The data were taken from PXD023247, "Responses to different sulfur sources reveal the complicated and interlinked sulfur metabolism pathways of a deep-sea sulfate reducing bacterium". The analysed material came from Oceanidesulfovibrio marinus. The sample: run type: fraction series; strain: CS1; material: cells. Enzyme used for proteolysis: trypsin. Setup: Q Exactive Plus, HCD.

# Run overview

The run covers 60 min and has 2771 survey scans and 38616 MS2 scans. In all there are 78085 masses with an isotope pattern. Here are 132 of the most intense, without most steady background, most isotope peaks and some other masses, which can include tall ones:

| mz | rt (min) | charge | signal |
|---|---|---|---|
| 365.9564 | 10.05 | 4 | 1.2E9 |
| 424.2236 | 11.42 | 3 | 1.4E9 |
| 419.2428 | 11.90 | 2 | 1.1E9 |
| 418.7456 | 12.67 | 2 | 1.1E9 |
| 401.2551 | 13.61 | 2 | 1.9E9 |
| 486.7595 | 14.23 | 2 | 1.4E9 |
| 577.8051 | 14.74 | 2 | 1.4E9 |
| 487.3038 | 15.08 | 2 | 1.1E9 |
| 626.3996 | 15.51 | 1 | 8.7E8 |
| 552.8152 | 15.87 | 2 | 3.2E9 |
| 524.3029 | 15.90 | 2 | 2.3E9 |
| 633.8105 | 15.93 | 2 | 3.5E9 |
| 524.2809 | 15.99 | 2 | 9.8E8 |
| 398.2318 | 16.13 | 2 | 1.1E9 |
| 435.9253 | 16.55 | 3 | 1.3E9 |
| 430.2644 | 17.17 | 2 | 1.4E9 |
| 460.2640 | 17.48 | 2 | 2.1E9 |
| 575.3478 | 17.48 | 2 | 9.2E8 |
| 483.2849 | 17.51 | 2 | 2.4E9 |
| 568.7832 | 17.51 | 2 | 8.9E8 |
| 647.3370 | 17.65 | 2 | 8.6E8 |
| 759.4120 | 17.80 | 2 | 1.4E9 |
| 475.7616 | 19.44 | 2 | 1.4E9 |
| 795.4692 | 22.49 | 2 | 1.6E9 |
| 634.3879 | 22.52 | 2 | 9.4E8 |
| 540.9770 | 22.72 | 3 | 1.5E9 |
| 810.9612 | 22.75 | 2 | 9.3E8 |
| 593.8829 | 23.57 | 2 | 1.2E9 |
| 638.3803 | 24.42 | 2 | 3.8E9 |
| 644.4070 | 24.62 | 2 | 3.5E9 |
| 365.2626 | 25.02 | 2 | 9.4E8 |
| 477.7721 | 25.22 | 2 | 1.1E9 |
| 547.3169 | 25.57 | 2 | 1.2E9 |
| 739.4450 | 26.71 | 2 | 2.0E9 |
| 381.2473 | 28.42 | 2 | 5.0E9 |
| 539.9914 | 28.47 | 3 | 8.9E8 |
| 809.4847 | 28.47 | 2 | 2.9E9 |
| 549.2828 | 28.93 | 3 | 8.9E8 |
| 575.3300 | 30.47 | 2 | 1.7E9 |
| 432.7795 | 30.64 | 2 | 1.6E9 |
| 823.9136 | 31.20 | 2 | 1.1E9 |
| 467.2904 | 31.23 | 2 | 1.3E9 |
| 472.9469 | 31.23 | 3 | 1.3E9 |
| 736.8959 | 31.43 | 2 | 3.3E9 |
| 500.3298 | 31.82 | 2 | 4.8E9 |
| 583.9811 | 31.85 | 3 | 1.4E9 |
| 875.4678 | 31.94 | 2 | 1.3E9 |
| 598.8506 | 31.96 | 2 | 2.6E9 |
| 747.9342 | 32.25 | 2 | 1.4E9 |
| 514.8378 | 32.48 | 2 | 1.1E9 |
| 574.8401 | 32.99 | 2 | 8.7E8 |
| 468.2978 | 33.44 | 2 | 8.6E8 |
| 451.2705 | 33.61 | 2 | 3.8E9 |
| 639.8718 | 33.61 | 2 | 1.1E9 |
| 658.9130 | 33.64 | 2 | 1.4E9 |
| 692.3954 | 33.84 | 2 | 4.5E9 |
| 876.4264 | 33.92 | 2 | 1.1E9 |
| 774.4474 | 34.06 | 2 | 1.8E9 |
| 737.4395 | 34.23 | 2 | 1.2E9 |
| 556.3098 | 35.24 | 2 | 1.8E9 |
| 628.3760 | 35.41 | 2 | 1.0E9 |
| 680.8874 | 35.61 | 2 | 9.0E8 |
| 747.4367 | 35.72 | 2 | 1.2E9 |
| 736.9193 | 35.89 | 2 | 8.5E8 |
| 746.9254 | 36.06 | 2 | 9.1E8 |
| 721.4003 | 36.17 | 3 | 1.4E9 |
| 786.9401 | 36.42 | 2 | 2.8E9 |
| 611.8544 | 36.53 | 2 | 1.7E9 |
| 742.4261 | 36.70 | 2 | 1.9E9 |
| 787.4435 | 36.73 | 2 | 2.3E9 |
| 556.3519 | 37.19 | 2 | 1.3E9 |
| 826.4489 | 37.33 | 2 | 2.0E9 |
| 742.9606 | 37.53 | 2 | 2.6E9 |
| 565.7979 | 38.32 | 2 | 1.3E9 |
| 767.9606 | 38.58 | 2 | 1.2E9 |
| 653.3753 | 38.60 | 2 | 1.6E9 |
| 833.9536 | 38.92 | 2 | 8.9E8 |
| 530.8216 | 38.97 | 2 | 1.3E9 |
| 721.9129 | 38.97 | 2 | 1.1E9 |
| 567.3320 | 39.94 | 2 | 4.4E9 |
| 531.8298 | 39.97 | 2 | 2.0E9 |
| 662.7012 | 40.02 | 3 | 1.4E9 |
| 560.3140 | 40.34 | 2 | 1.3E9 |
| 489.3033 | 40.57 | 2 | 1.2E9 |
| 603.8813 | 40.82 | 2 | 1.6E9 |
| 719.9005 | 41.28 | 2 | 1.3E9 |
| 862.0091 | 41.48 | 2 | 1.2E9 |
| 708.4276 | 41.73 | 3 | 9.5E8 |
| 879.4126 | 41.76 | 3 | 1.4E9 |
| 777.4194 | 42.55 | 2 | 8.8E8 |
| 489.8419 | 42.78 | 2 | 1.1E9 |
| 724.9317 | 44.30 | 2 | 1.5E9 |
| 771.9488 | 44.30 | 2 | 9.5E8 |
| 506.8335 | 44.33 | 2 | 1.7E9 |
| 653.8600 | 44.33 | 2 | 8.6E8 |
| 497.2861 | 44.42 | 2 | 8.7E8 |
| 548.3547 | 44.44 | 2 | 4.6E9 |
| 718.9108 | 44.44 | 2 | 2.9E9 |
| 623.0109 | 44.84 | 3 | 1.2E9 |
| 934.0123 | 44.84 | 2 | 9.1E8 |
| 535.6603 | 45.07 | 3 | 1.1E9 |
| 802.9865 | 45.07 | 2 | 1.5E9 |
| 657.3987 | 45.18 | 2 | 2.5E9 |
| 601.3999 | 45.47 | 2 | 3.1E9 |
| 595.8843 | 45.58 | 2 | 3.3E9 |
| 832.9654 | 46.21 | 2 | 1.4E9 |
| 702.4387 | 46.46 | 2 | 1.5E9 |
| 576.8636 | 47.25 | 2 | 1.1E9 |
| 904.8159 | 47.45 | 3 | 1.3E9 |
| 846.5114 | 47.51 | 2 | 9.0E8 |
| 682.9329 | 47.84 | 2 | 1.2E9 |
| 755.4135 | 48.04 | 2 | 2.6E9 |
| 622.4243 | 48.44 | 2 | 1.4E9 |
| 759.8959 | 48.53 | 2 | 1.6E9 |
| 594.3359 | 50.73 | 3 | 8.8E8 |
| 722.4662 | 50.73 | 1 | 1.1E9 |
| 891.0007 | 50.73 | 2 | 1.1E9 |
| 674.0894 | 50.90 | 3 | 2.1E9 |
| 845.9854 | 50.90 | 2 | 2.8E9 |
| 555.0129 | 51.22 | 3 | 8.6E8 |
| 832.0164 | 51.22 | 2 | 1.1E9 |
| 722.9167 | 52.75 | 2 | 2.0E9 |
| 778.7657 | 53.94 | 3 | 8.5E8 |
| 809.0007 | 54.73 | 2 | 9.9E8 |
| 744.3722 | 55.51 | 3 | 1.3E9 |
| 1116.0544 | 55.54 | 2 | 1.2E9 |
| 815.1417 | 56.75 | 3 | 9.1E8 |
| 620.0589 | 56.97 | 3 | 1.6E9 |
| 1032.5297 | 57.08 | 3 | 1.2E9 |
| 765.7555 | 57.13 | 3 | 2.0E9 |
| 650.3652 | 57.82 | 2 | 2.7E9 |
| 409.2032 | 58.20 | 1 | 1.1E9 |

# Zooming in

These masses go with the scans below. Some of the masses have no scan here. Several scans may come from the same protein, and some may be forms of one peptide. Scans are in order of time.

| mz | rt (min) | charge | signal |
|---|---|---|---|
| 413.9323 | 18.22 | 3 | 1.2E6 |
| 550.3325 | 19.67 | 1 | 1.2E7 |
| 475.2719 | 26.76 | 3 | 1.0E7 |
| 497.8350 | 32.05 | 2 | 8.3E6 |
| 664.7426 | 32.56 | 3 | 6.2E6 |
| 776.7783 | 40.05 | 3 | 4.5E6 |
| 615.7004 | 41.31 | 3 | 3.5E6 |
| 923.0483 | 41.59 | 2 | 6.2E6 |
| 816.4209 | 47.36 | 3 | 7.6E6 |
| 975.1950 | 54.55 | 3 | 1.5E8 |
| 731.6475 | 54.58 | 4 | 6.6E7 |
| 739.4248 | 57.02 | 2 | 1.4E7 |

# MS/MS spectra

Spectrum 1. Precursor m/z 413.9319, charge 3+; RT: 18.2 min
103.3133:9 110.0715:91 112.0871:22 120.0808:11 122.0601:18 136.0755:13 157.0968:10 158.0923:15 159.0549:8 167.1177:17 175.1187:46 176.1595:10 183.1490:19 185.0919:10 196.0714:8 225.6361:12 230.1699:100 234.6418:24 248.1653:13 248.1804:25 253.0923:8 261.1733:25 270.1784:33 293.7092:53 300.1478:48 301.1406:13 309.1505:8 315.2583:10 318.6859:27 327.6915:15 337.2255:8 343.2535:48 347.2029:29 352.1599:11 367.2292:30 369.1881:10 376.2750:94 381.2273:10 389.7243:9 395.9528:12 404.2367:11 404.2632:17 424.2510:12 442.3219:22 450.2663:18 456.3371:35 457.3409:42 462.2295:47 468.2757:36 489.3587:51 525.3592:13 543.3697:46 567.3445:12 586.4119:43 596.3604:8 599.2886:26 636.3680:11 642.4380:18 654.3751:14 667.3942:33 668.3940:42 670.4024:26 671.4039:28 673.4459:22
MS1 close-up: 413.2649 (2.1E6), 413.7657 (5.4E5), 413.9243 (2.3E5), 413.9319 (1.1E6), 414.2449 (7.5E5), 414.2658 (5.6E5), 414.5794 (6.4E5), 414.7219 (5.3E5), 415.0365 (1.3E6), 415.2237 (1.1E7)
Explained peaks: y1 +K[TMT6plex] (376.28); y2 +L (489.36); y3 +P (586.41); y3^2+ (293.71); y4 +S (673.45); y4^2+ (337.23); b1 +[TMT6plex]-H (367.23); b2 +T (468.28); b2^2+ (234.64); b3 +V (567.34); b4 +S (654.38); b4^2+ (327.69); b2-18 (450.27); b2-18^2+ (225.64); b4-18 (636.37); b4-18^2+ (318.69); imm. H (110.07); intact tag (230.17)
Leading candidate: [TMT6plex]-HTVSPLK[TMT6plex] (confident)
From: Pentapeptide repeat-containing protein (E8L03_19840, A0ABX6NK36)
Probable co-eluting peptide: [TMT6plex]-LVTVHDATR, charge 3, m/z 414.25; its peaks: y1 (175.12); y3 (347.20); b2 (442.32); y4 (462.23); b3 (543.37); y5 (599.29); b4 (642.44)

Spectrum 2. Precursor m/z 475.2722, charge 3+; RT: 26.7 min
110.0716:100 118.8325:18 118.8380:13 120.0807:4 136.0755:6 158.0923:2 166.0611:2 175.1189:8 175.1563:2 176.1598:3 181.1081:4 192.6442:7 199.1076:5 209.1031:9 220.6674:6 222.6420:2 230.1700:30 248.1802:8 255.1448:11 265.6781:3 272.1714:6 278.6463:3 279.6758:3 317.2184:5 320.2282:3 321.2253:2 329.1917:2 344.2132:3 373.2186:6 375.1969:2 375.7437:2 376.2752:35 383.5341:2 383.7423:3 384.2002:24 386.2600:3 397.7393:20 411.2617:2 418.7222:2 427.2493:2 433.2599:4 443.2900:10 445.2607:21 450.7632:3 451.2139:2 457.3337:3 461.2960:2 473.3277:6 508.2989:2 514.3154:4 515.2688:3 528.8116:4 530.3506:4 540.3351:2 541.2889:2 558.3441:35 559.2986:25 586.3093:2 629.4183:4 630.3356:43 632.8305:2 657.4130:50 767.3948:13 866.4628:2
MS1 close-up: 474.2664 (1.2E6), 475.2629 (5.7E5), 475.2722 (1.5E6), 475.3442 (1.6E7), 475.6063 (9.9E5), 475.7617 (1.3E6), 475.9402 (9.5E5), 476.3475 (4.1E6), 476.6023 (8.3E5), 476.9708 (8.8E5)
Explained peaks: y1 +R (175.12); y2 +P (272.17); y3 +T (373.22); y4 +W (559.30); y5 +A (630.34); y6 +H (767.39); y6^2+ (384.20); y7 +V (866.46); b1 +[TMT6plex]-N (344.21); b2 +T (445.26); b3 +L (558.34); b4 +V (657.41); b5^2+ +H (397.74); b6^2+ +A (433.26); y1-17 (158.09); y2-17 (255.14); y4-18 (541.29); y6-18^2+ (375.20); b2-18 (427.25); b3-18 (540.34); a3 (530.35); a4 (629.42); internal HA-28 (181.11); internal TP (199.11); internal HA (209.10); imm. H (110.07); intact tag (230.17)
Leading candidate: [TMT6plex]-NTLVHAWTPR (confident)
From: Glycosyltransferase family 4 protein (E8L03_13020, A0ABX6NGW3)

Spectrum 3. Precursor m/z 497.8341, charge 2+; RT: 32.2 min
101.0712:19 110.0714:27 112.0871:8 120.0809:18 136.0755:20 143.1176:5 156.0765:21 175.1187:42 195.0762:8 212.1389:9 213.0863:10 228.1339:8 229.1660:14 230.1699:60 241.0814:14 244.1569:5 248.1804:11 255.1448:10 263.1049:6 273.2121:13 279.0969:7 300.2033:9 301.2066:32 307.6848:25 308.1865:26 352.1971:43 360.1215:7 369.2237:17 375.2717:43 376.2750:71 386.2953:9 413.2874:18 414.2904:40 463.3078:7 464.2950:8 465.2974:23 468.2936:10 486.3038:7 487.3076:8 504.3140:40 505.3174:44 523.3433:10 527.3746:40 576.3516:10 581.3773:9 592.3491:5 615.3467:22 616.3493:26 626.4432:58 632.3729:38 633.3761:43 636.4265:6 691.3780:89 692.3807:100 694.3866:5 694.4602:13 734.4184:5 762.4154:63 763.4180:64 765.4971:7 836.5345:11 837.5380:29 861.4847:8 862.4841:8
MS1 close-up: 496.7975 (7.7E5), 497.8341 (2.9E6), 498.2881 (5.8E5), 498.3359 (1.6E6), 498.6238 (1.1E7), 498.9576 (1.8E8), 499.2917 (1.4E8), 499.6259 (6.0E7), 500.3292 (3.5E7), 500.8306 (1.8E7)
Explained peaks: y1 +R (175.12); y3 +PP (369.22); y4 +V (468.29); y5 +I (581.38); y6 +L (694.46); b1 +[TMT6plex]-A (301.21); b2 +L (414.29); b3 +I (527.37); b4 +V (626.44); y2-17 (255.14); y3-17 (352.20); a1 (273.21); a2 (386.30); imm. R-17 (112.09); intact tag (230.17)
Leading candidate: [TMT6plex]-ALIVPPR (confident)
From: Ferrous iron transport protein B (feoB, A0ABX6NLI3)

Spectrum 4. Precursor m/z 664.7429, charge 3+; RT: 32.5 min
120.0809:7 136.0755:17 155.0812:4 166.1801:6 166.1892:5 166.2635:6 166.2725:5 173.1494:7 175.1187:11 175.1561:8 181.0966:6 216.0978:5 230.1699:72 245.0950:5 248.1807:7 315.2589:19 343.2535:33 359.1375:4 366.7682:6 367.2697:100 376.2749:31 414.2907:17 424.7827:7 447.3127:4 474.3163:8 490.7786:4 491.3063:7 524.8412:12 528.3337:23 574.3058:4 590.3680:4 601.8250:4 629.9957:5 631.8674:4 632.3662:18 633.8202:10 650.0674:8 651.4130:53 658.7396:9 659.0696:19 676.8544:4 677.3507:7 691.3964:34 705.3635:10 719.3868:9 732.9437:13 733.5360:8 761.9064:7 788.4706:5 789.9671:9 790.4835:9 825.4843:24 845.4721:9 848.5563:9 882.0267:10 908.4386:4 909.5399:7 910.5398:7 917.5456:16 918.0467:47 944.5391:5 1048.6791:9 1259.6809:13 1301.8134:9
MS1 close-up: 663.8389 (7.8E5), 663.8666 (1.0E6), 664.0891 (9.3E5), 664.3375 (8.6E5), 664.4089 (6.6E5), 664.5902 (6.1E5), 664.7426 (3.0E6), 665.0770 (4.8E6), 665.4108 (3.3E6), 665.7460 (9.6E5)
Explained peaks: y1 +K[TMT6plex] (376.27); y2 +K[TMT6plex] (733.54); y2^2+ (367.27); y3 +D (848.56); y3^2+ (424.78); y4^2+ +V (474.32); y5 +T (1048.68); y5^2+ (524.84); y8 +PGV (1301.81); y8^2+ (651.41); y9^2+ +Y (732.94); y10^2+ +N (789.97); y11^2+ +A (825.48); b1 +[TMT6plex]-I (343.25); b2 +A (414.29); b3 +N (528.33); b4 +Y (691.40); b6 +PG (845.47); b7 +V (944.54); b10 +TVD (1259.68); a1 (315.26); parent-18^3+ (658.74); parent-17^3+ (659.07); internal PG (155.08); imm. Y (136.08); intact tag (230.17)
Leading candidate: [TMT6plex]-IANYPGVTVDK[TMT6plex]K[TMT6plex] (confident)
From: Ferrous iron transport protein B (feoB, A0ABX6NLI3)

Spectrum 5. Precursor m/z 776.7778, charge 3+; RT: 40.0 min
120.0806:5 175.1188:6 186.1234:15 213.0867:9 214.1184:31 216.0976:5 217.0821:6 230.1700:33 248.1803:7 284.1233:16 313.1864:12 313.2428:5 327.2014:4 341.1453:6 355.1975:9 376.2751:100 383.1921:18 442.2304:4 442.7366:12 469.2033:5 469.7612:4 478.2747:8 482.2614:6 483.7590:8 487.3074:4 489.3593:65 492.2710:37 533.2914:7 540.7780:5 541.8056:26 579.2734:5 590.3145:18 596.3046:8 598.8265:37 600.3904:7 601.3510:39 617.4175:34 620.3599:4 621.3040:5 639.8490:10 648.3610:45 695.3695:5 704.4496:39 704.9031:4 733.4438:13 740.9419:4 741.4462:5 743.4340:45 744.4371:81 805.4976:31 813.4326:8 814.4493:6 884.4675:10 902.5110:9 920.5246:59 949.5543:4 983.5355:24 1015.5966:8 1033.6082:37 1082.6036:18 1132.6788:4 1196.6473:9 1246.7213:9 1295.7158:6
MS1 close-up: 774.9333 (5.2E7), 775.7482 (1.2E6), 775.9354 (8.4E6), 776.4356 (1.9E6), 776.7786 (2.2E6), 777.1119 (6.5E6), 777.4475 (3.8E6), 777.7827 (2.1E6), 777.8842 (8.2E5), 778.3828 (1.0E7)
Explained peaks: y1 +K[TMT6plex] (376.28); y2 +L (489.36); y3 +Q (617.42); y4 +S (704.45); y5 +T (805.50); y6 +D (920.52); y7 +L (1033.61); y8 +V (1132.68); y9 +N (1246.72); b3 +NEK[TMT6plex] (601.35); b5 +PD (813.43); b6 +A (884.47); b6^2+ (442.74); b7 +V (983.54); b7^2+ (492.27); b8 +V (1082.60); b8^2+ (541.81); b9 +N (1196.65); b9^2+ (598.83); b10 +V (1295.72); b10^2+ (648.36); b11^2+ +L (704.90); y3-17 (600.39); y6-18 (902.51); y7-18 (1015.60); b7-17^2+ (483.76); b8-17^2+ (533.29); b9-17^2+ (590.31); b10-17^2+ (639.85); a2 (216.10); internal VN-28 (186.12); internal PD (213.09); internal VN (214.12); internal DT (217.08); internal PDA (284.12); internal VVN (313.19); internal NVL (327.20); internal PDAV (383.19); internal NVLD (442.23); internal PDAVV (482.26); internal EK[TMT6plex] (487.31); internal PDAVVN (596.30); intact tag (230.17)
Leading candidate: NEK[TMT6plex]PDAVVNVLDTSQLK[TMT6plex] (confident)
From: Ferrous iron transport protein B (feoB, A0ABX6NLI3)

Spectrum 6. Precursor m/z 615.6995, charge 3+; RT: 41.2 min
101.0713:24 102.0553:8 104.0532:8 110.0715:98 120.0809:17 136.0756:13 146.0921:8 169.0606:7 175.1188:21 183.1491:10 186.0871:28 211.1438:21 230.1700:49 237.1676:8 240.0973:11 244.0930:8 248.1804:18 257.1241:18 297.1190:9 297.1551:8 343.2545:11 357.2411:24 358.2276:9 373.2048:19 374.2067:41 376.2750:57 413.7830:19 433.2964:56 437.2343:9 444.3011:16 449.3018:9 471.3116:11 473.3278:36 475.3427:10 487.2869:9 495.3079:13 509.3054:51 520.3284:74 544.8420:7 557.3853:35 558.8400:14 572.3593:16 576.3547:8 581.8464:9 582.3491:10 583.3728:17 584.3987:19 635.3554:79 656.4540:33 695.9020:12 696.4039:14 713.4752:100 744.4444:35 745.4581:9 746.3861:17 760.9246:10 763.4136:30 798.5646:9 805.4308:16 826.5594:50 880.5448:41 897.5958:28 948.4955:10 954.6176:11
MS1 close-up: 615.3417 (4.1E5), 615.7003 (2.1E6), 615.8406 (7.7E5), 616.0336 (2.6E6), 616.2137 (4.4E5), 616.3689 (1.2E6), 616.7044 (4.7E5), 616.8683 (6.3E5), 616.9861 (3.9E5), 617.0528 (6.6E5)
Explained peaks: y1 +K[TMT6plex] (376.28); y2 +G (433.30); y3 +S (520.33); y4 +N[Deamidated] (635.36); y5 +Q (763.41); y7 +GQ (948.50); b2 +[TMT6plex]-TI (444.30); b3 +L (557.39); b4 +V (656.45); b5 +G (713.48); b6 +L (826.56); b7 +A (897.60); b8 +G (954.62); y5-17 (746.39); y5-18^2+ (373.20); y6-18^2+ (437.23); a6 (798.56); internal GQ (186.09); internal QN[Deamidated] (244.09); internal QQ (257.12); imm. Q (101.07); intact tag (230.17)
Leading candidate: [TMT6plex]-TILVGLAGQQN[Deamidated]SGK[TMT6plex] (confident)
From: Ferrous iron transport protein B (feoB, A0ABX6NLI3)

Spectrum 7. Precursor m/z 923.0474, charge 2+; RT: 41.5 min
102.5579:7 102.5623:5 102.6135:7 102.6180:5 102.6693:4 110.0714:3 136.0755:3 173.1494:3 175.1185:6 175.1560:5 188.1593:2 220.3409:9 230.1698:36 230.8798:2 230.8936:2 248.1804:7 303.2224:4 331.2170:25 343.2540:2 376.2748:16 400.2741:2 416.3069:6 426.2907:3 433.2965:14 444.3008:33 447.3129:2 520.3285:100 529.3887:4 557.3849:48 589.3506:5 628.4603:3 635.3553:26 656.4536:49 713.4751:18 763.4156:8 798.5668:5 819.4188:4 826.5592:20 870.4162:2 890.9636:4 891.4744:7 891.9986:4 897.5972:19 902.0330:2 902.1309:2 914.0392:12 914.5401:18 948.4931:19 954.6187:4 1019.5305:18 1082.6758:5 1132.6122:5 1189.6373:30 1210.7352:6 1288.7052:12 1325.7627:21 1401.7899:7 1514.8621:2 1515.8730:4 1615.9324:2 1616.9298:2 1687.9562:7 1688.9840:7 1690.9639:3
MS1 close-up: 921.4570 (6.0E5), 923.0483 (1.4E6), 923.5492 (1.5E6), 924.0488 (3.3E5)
The same neutral mass as scan 6, in a different charge state and at about the same time. Recurring here: scan 6's b7, b8, y1, y2, y3, y4, y5 and y7.
Explained peaks: y1 +K[TMT6plex] (376.27); y2 +G (433.30); y3 +S (520.33); y4 +N[Deamidated] (635.36); y5 +Q (763.42); y6 +Q (891.47); y7 +G (948.49); y8 +A (1019.53); y9 +L (1132.61); y10 +G (1189.64); y11 +V (1288.71); y12 +L (1401.79); y13 +I (1514.86); b1 +[TMT6plex]-T (331.22); b2 +I (444.30); b3 +L (557.38); b4 +V (656.45); b5 +G (713.48); b6 +L (826.56); b7 +A (897.60); b8 +G (954.62); b9 +Q (1082.68); b10 +Q (1210.74); b11 +N[Deamidated] (1325.76); b2-18 (426.29); a1 (303.22); a2 (416.31); a3 (529.39); a4 (628.46); a6 (798.57); parent-18^2+ (914.04); parent-17^2+ (914.54); intact tag (230.17); y13 iso1 (1515.87)
Leading candidate: [TMT6plex]-TILVGLAGQQN[Deamidated]SGK[TMT6plex] (confident)
From: Ferrous iron transport protein B (feoB, A0ABX6NLI3)

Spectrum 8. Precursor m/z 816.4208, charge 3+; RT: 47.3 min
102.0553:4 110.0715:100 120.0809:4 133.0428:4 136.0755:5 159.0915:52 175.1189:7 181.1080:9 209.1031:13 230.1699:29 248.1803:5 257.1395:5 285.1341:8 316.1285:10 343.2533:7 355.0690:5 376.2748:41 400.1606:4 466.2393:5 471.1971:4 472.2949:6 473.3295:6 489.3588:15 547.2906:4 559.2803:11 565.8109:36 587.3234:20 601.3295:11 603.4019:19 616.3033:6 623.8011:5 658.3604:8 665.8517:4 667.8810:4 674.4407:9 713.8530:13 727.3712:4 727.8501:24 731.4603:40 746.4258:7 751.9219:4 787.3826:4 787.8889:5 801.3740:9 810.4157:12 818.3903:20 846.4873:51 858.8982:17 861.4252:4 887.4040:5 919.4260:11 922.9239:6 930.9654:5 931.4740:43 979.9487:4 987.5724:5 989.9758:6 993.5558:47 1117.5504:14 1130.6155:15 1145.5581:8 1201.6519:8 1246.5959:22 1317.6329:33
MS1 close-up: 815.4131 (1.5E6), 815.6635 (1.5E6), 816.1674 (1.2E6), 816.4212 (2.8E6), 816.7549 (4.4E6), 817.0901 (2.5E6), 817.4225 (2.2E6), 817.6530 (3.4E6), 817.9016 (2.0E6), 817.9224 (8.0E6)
Explained peaks: y1 +K[TMT6plex] (376.27); y2 +L (489.36); y3 +N (603.40); y4 +A (674.44); y5 +G (731.46); y6 +D (846.49); y7 +F (993.56); y8 +H (1130.62); y8^2+ (565.81); y9 +A (1201.65); y9^2+ (601.33); y10^2+ +E (665.85); y14^2+ (930.97); b1 +[TMT6plex]-L (343.25); b2 +E (472.29); b3 +D (587.32); b4 +A (658.36); b5 +C[Carbamidomethyl] (818.39); b6 +L (931.47); b7 +W (1117.55); b8 +E (1246.60); b9 +A (1317.63); b10^2+ +H (727.85); b12^2+ +FD (858.90); b13^2+ +G (887.40); b14^2+ +A (922.92); b15^2+ +N (979.95); parent-18^3+ (810.42); internal AH-28 (181.11); internal AH (209.10); internal HF-28 (257.14); internal HF (285.13); internal WE (316.13); internal HFD (400.16); internal AHFD (471.20); imm. E (102.06); imm. H (110.07); imm. F (120.08); imm. C(cam) (133.04); imm. W (159.09); intact tag (230.17)
Leading candidate: [TMT6plex]-LEDAC[Carbamidomethyl]LWEAHFDGANLK[TMT6plex] (confident)
From: Pentapeptide repeat-containing protein (E8L03_19840, A0ABX6NK36)

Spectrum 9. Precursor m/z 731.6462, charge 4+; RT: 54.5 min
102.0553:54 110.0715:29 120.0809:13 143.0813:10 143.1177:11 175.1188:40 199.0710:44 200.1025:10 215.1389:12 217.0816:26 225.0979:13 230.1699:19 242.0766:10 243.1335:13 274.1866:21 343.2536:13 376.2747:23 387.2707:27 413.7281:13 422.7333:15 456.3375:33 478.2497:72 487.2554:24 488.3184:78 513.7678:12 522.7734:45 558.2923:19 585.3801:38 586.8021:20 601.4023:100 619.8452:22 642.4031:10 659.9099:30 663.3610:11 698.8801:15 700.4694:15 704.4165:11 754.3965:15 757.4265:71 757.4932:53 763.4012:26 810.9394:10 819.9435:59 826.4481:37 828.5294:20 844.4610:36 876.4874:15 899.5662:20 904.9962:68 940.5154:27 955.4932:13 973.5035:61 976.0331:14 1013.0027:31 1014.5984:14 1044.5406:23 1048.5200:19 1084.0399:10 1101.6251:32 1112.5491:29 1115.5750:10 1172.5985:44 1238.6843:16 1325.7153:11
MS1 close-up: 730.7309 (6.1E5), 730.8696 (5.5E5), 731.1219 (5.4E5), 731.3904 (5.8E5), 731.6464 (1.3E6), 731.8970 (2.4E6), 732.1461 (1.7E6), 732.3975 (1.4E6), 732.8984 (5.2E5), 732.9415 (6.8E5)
Explained peaks: y1 +R (175.12); y2 +V (274.19); y3 +L (387.27); y4 +T (488.32); y5 +L (601.40); y6 +V (700.47); y7 +G (757.49); y8 +A (828.53); y9 +A (899.57); y10 +D (1014.60); y11 +S (1101.63); y12 +H (1238.68); y12^2+ (619.85); y13 +S (1325.72); y13^2+ (663.36); y14^2+ +A (698.88); y15^2+ +E (763.40); y16^2+ +L (819.94); y17^2+ +I (876.49); y18^2+ +G (905.00); y19^2+ +A (940.52); y20^2+ +A (976.03); b1 +[TMT6plex]-L (343.25); b2 +L (456.34); b3 +E (585.38); b4 +G (642.40); b5 +D (757.43); b6 +S (844.46); b7 +E (973.50); b8 +A (1044.54); b9 +A (1115.58); b10 +G (1172.60); b17^2+ (955.49); b18^2+ +D (1013.00); b19^2+ +A (1048.52); b20^2+ +A (1084.04); b21^2+ +G (1112.55); y15-18^2+ (754.40); y16-18^2+ (810.94); b6-18 (826.45); internal AA (143.08); internal SE-18 (199.07); internal AAG (200.10); internal LT (215.14); internal SE (217.08); internal SH (225.10); internal LE (243.13); imm. E (102.06); imm. H (110.07); intact tag (230.17)
Leading candidate: [TMT6plex]-LLEGDSEAAGILEASHSDAAGVLTLVR (confident)
From: Ferrous iron transport protein B (feoB, A0ABX6NLI3)

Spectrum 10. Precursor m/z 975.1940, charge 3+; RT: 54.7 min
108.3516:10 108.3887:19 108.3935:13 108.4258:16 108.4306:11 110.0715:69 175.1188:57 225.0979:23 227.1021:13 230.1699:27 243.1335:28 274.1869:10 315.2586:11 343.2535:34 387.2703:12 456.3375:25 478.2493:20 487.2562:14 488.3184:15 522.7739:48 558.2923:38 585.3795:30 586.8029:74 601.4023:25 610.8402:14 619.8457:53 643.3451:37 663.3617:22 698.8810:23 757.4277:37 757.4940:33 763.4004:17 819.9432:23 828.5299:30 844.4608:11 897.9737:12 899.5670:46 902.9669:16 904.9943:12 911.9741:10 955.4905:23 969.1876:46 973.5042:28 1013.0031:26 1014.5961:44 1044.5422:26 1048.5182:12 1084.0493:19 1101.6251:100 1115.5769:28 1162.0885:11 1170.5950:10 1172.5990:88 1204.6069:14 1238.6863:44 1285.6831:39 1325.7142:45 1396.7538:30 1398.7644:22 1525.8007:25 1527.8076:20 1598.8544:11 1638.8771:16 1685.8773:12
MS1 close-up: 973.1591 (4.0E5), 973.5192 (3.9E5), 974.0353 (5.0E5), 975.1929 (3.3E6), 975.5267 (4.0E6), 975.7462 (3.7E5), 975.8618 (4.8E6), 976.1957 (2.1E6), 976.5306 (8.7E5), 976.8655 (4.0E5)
Same neutral mass as scan 9, at another charge and at about the same time. The peaks in common include scan 9's y12, y12^2+, y13, y13^2+, y14^2+, y15^2+, y16^2+ and y18^2+.
Explained peaks: y1 +R (175.12); y2 +V (274.19); y3 +L (387.27); y4 +T (488.32); y5 +L (601.40); y7 +GV (757.49); y8 +A (828.53); y9 +A (899.57); y10 +D (1014.60); y11 +S (1101.63); y12 +H (1238.69); y12^2+ (619.85); y13 +S (1325.71); y13^2+ (663.36); y14 +A (1396.75); y14^2+ (698.88); y15 +E (1525.80); y15^2+ (763.40); y16 +L (1638.88); y16^2+ (819.94); y18^2+ +GI (904.99); b1 +[TMT6plex]-L (343.25); b2 +L (456.34); b3 +E (585.38); b5 +GD (757.43); b6 +S (844.46); b7 +E (973.50); b8 +A (1044.54); b9 +A (1115.58); b10 +G (1172.60); b11 +I (1285.68); b12 +L (1398.76); b13 +E (1527.81); b14 +A (1598.85); b15 +S (1685.88); b16^2+ +H (911.97); b17^2+ +S (955.49); b18^2+ +D (1013.00); b19^2+ +A (1048.52); b22^2+ +AGV (1162.09); y12-18^2+ (610.84); b16-18^2+ (902.97); a1 (315.26); parent-18^3+ (969.19); internal SH (225.10); internal LE (243.13); imm. H (110.07); intact tag (230.17)
Leading candidate: [TMT6plex]-LLEGDSEAAGILEASHSDAAGVLTLVR (confident)
From: Ferrous iron transport protein B (feoB, A0ABX6NLI3)

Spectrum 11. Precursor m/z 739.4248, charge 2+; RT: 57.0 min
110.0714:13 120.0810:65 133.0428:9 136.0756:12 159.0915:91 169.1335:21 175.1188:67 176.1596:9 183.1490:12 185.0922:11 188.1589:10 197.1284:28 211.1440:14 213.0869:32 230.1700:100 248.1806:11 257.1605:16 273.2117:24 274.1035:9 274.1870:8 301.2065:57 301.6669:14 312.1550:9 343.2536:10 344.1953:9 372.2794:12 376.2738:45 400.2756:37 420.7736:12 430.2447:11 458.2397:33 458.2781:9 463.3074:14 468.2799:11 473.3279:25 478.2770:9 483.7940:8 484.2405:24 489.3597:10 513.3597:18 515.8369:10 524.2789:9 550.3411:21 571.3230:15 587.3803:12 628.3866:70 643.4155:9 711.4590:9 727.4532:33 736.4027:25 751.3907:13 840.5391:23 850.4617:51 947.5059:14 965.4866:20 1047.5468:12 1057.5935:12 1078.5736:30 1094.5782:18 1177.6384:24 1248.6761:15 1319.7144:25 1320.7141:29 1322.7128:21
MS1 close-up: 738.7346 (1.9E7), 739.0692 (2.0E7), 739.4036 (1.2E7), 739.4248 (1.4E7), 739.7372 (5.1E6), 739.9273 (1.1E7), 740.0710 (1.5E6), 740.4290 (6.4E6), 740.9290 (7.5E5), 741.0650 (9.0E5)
Explained peaks: y1 +R (175.12); y2 +V (274.19); y4 +GF (478.28); y6 +LC[Carbamidomethyl] (751.39); y7 +V (850.46); y8 +D (965.49); y9 +L (1078.57); y10 +V (1177.64); b1 +[TMT6plex]-A (301.21); b2 +V (400.28); b3 +L (513.36); b4 +D (628.39); b5 +V (727.45); b6 +L (840.54); b8 +C[Carbamidomethyl]G (1057.59); y2-17 (257.16); a1 (273.21); a2 (372.28); imm. F (120.08); imm. C(cam) (133.04); intact tag (230.17)
Leading candidate: [TMT6plex]-AVLDVLC[Carbamidomethyl]GFVR (confident)
From: Pentapeptide repeat-containing protein (E8L03_19840, A0ABX6NK36)

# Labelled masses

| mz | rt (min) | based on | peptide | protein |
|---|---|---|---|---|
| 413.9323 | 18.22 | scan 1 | [TMT6plex]-HTVSPLK[TMT6plex] | Pentapeptide repeat-containing protein (A0ABX6NK36) |
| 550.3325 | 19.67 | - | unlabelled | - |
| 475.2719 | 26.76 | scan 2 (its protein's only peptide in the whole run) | [TMT6plex]-NTLVHAWTPR | Glycosyltransferase family 4 protein (A0ABX6NGW3) (rests on one peptide) |
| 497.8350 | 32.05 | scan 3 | [TMT6plex]-ALIVPPR | feoB |
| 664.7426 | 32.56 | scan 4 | [TMT6plex]-IANYPGVTVDK[TMT6plex]K[TMT6plex] | feoB |
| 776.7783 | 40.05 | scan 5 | NEK[TMT6plex]PDAVVNVLDTSQLK[TMT6plex] | feoB |
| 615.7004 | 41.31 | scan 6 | [TMT6plex]-TILVGLAGQQN[Deamidated]SGK[TMT6plex] | feoB |
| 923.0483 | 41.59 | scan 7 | [TMT6plex]-TILVGLAGQQN[Deamidated]SGK[TMT6plex] | feoB |
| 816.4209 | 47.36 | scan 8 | [TMT6plex]-LEDAC[Carbamidomethyl]LWEAHFDGANLK[TMT6plex] | Pentapeptide repeat-containing protein (A0ABX6NK36) |
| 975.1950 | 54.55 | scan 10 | [TMT6plex]-LLEGDSEAAGILEASHSDAAGVLTLVR | feoB |
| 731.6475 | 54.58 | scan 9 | [TMT6plex]-LLEGDSEAAGILEASHSDAAGVLTLVR | feoB |
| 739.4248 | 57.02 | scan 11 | [TMT6plex]-AVLDVLC[Carbamidomethyl]GFVR | Pentapeptide repeat-containing protein (A0ABX6NK36) |

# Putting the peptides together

- Scans 1, 8 and 11: 3 peptides of Pentapeptide repeat-containing protein (E8L03_19840, A0ABX6NK36). These scans cover residues 174-184, 211-217 and 491-507 of its 584 residues.
- Scans 3, 4, 5, 6, 7, 9 and 10: 5 peptides of Ferrous iron transport protein B (feoB, A0ABX6NLI3). These scans cover residues 6-19, 33-44, 82-98, 202-208 and 214-240 of its 835 residues.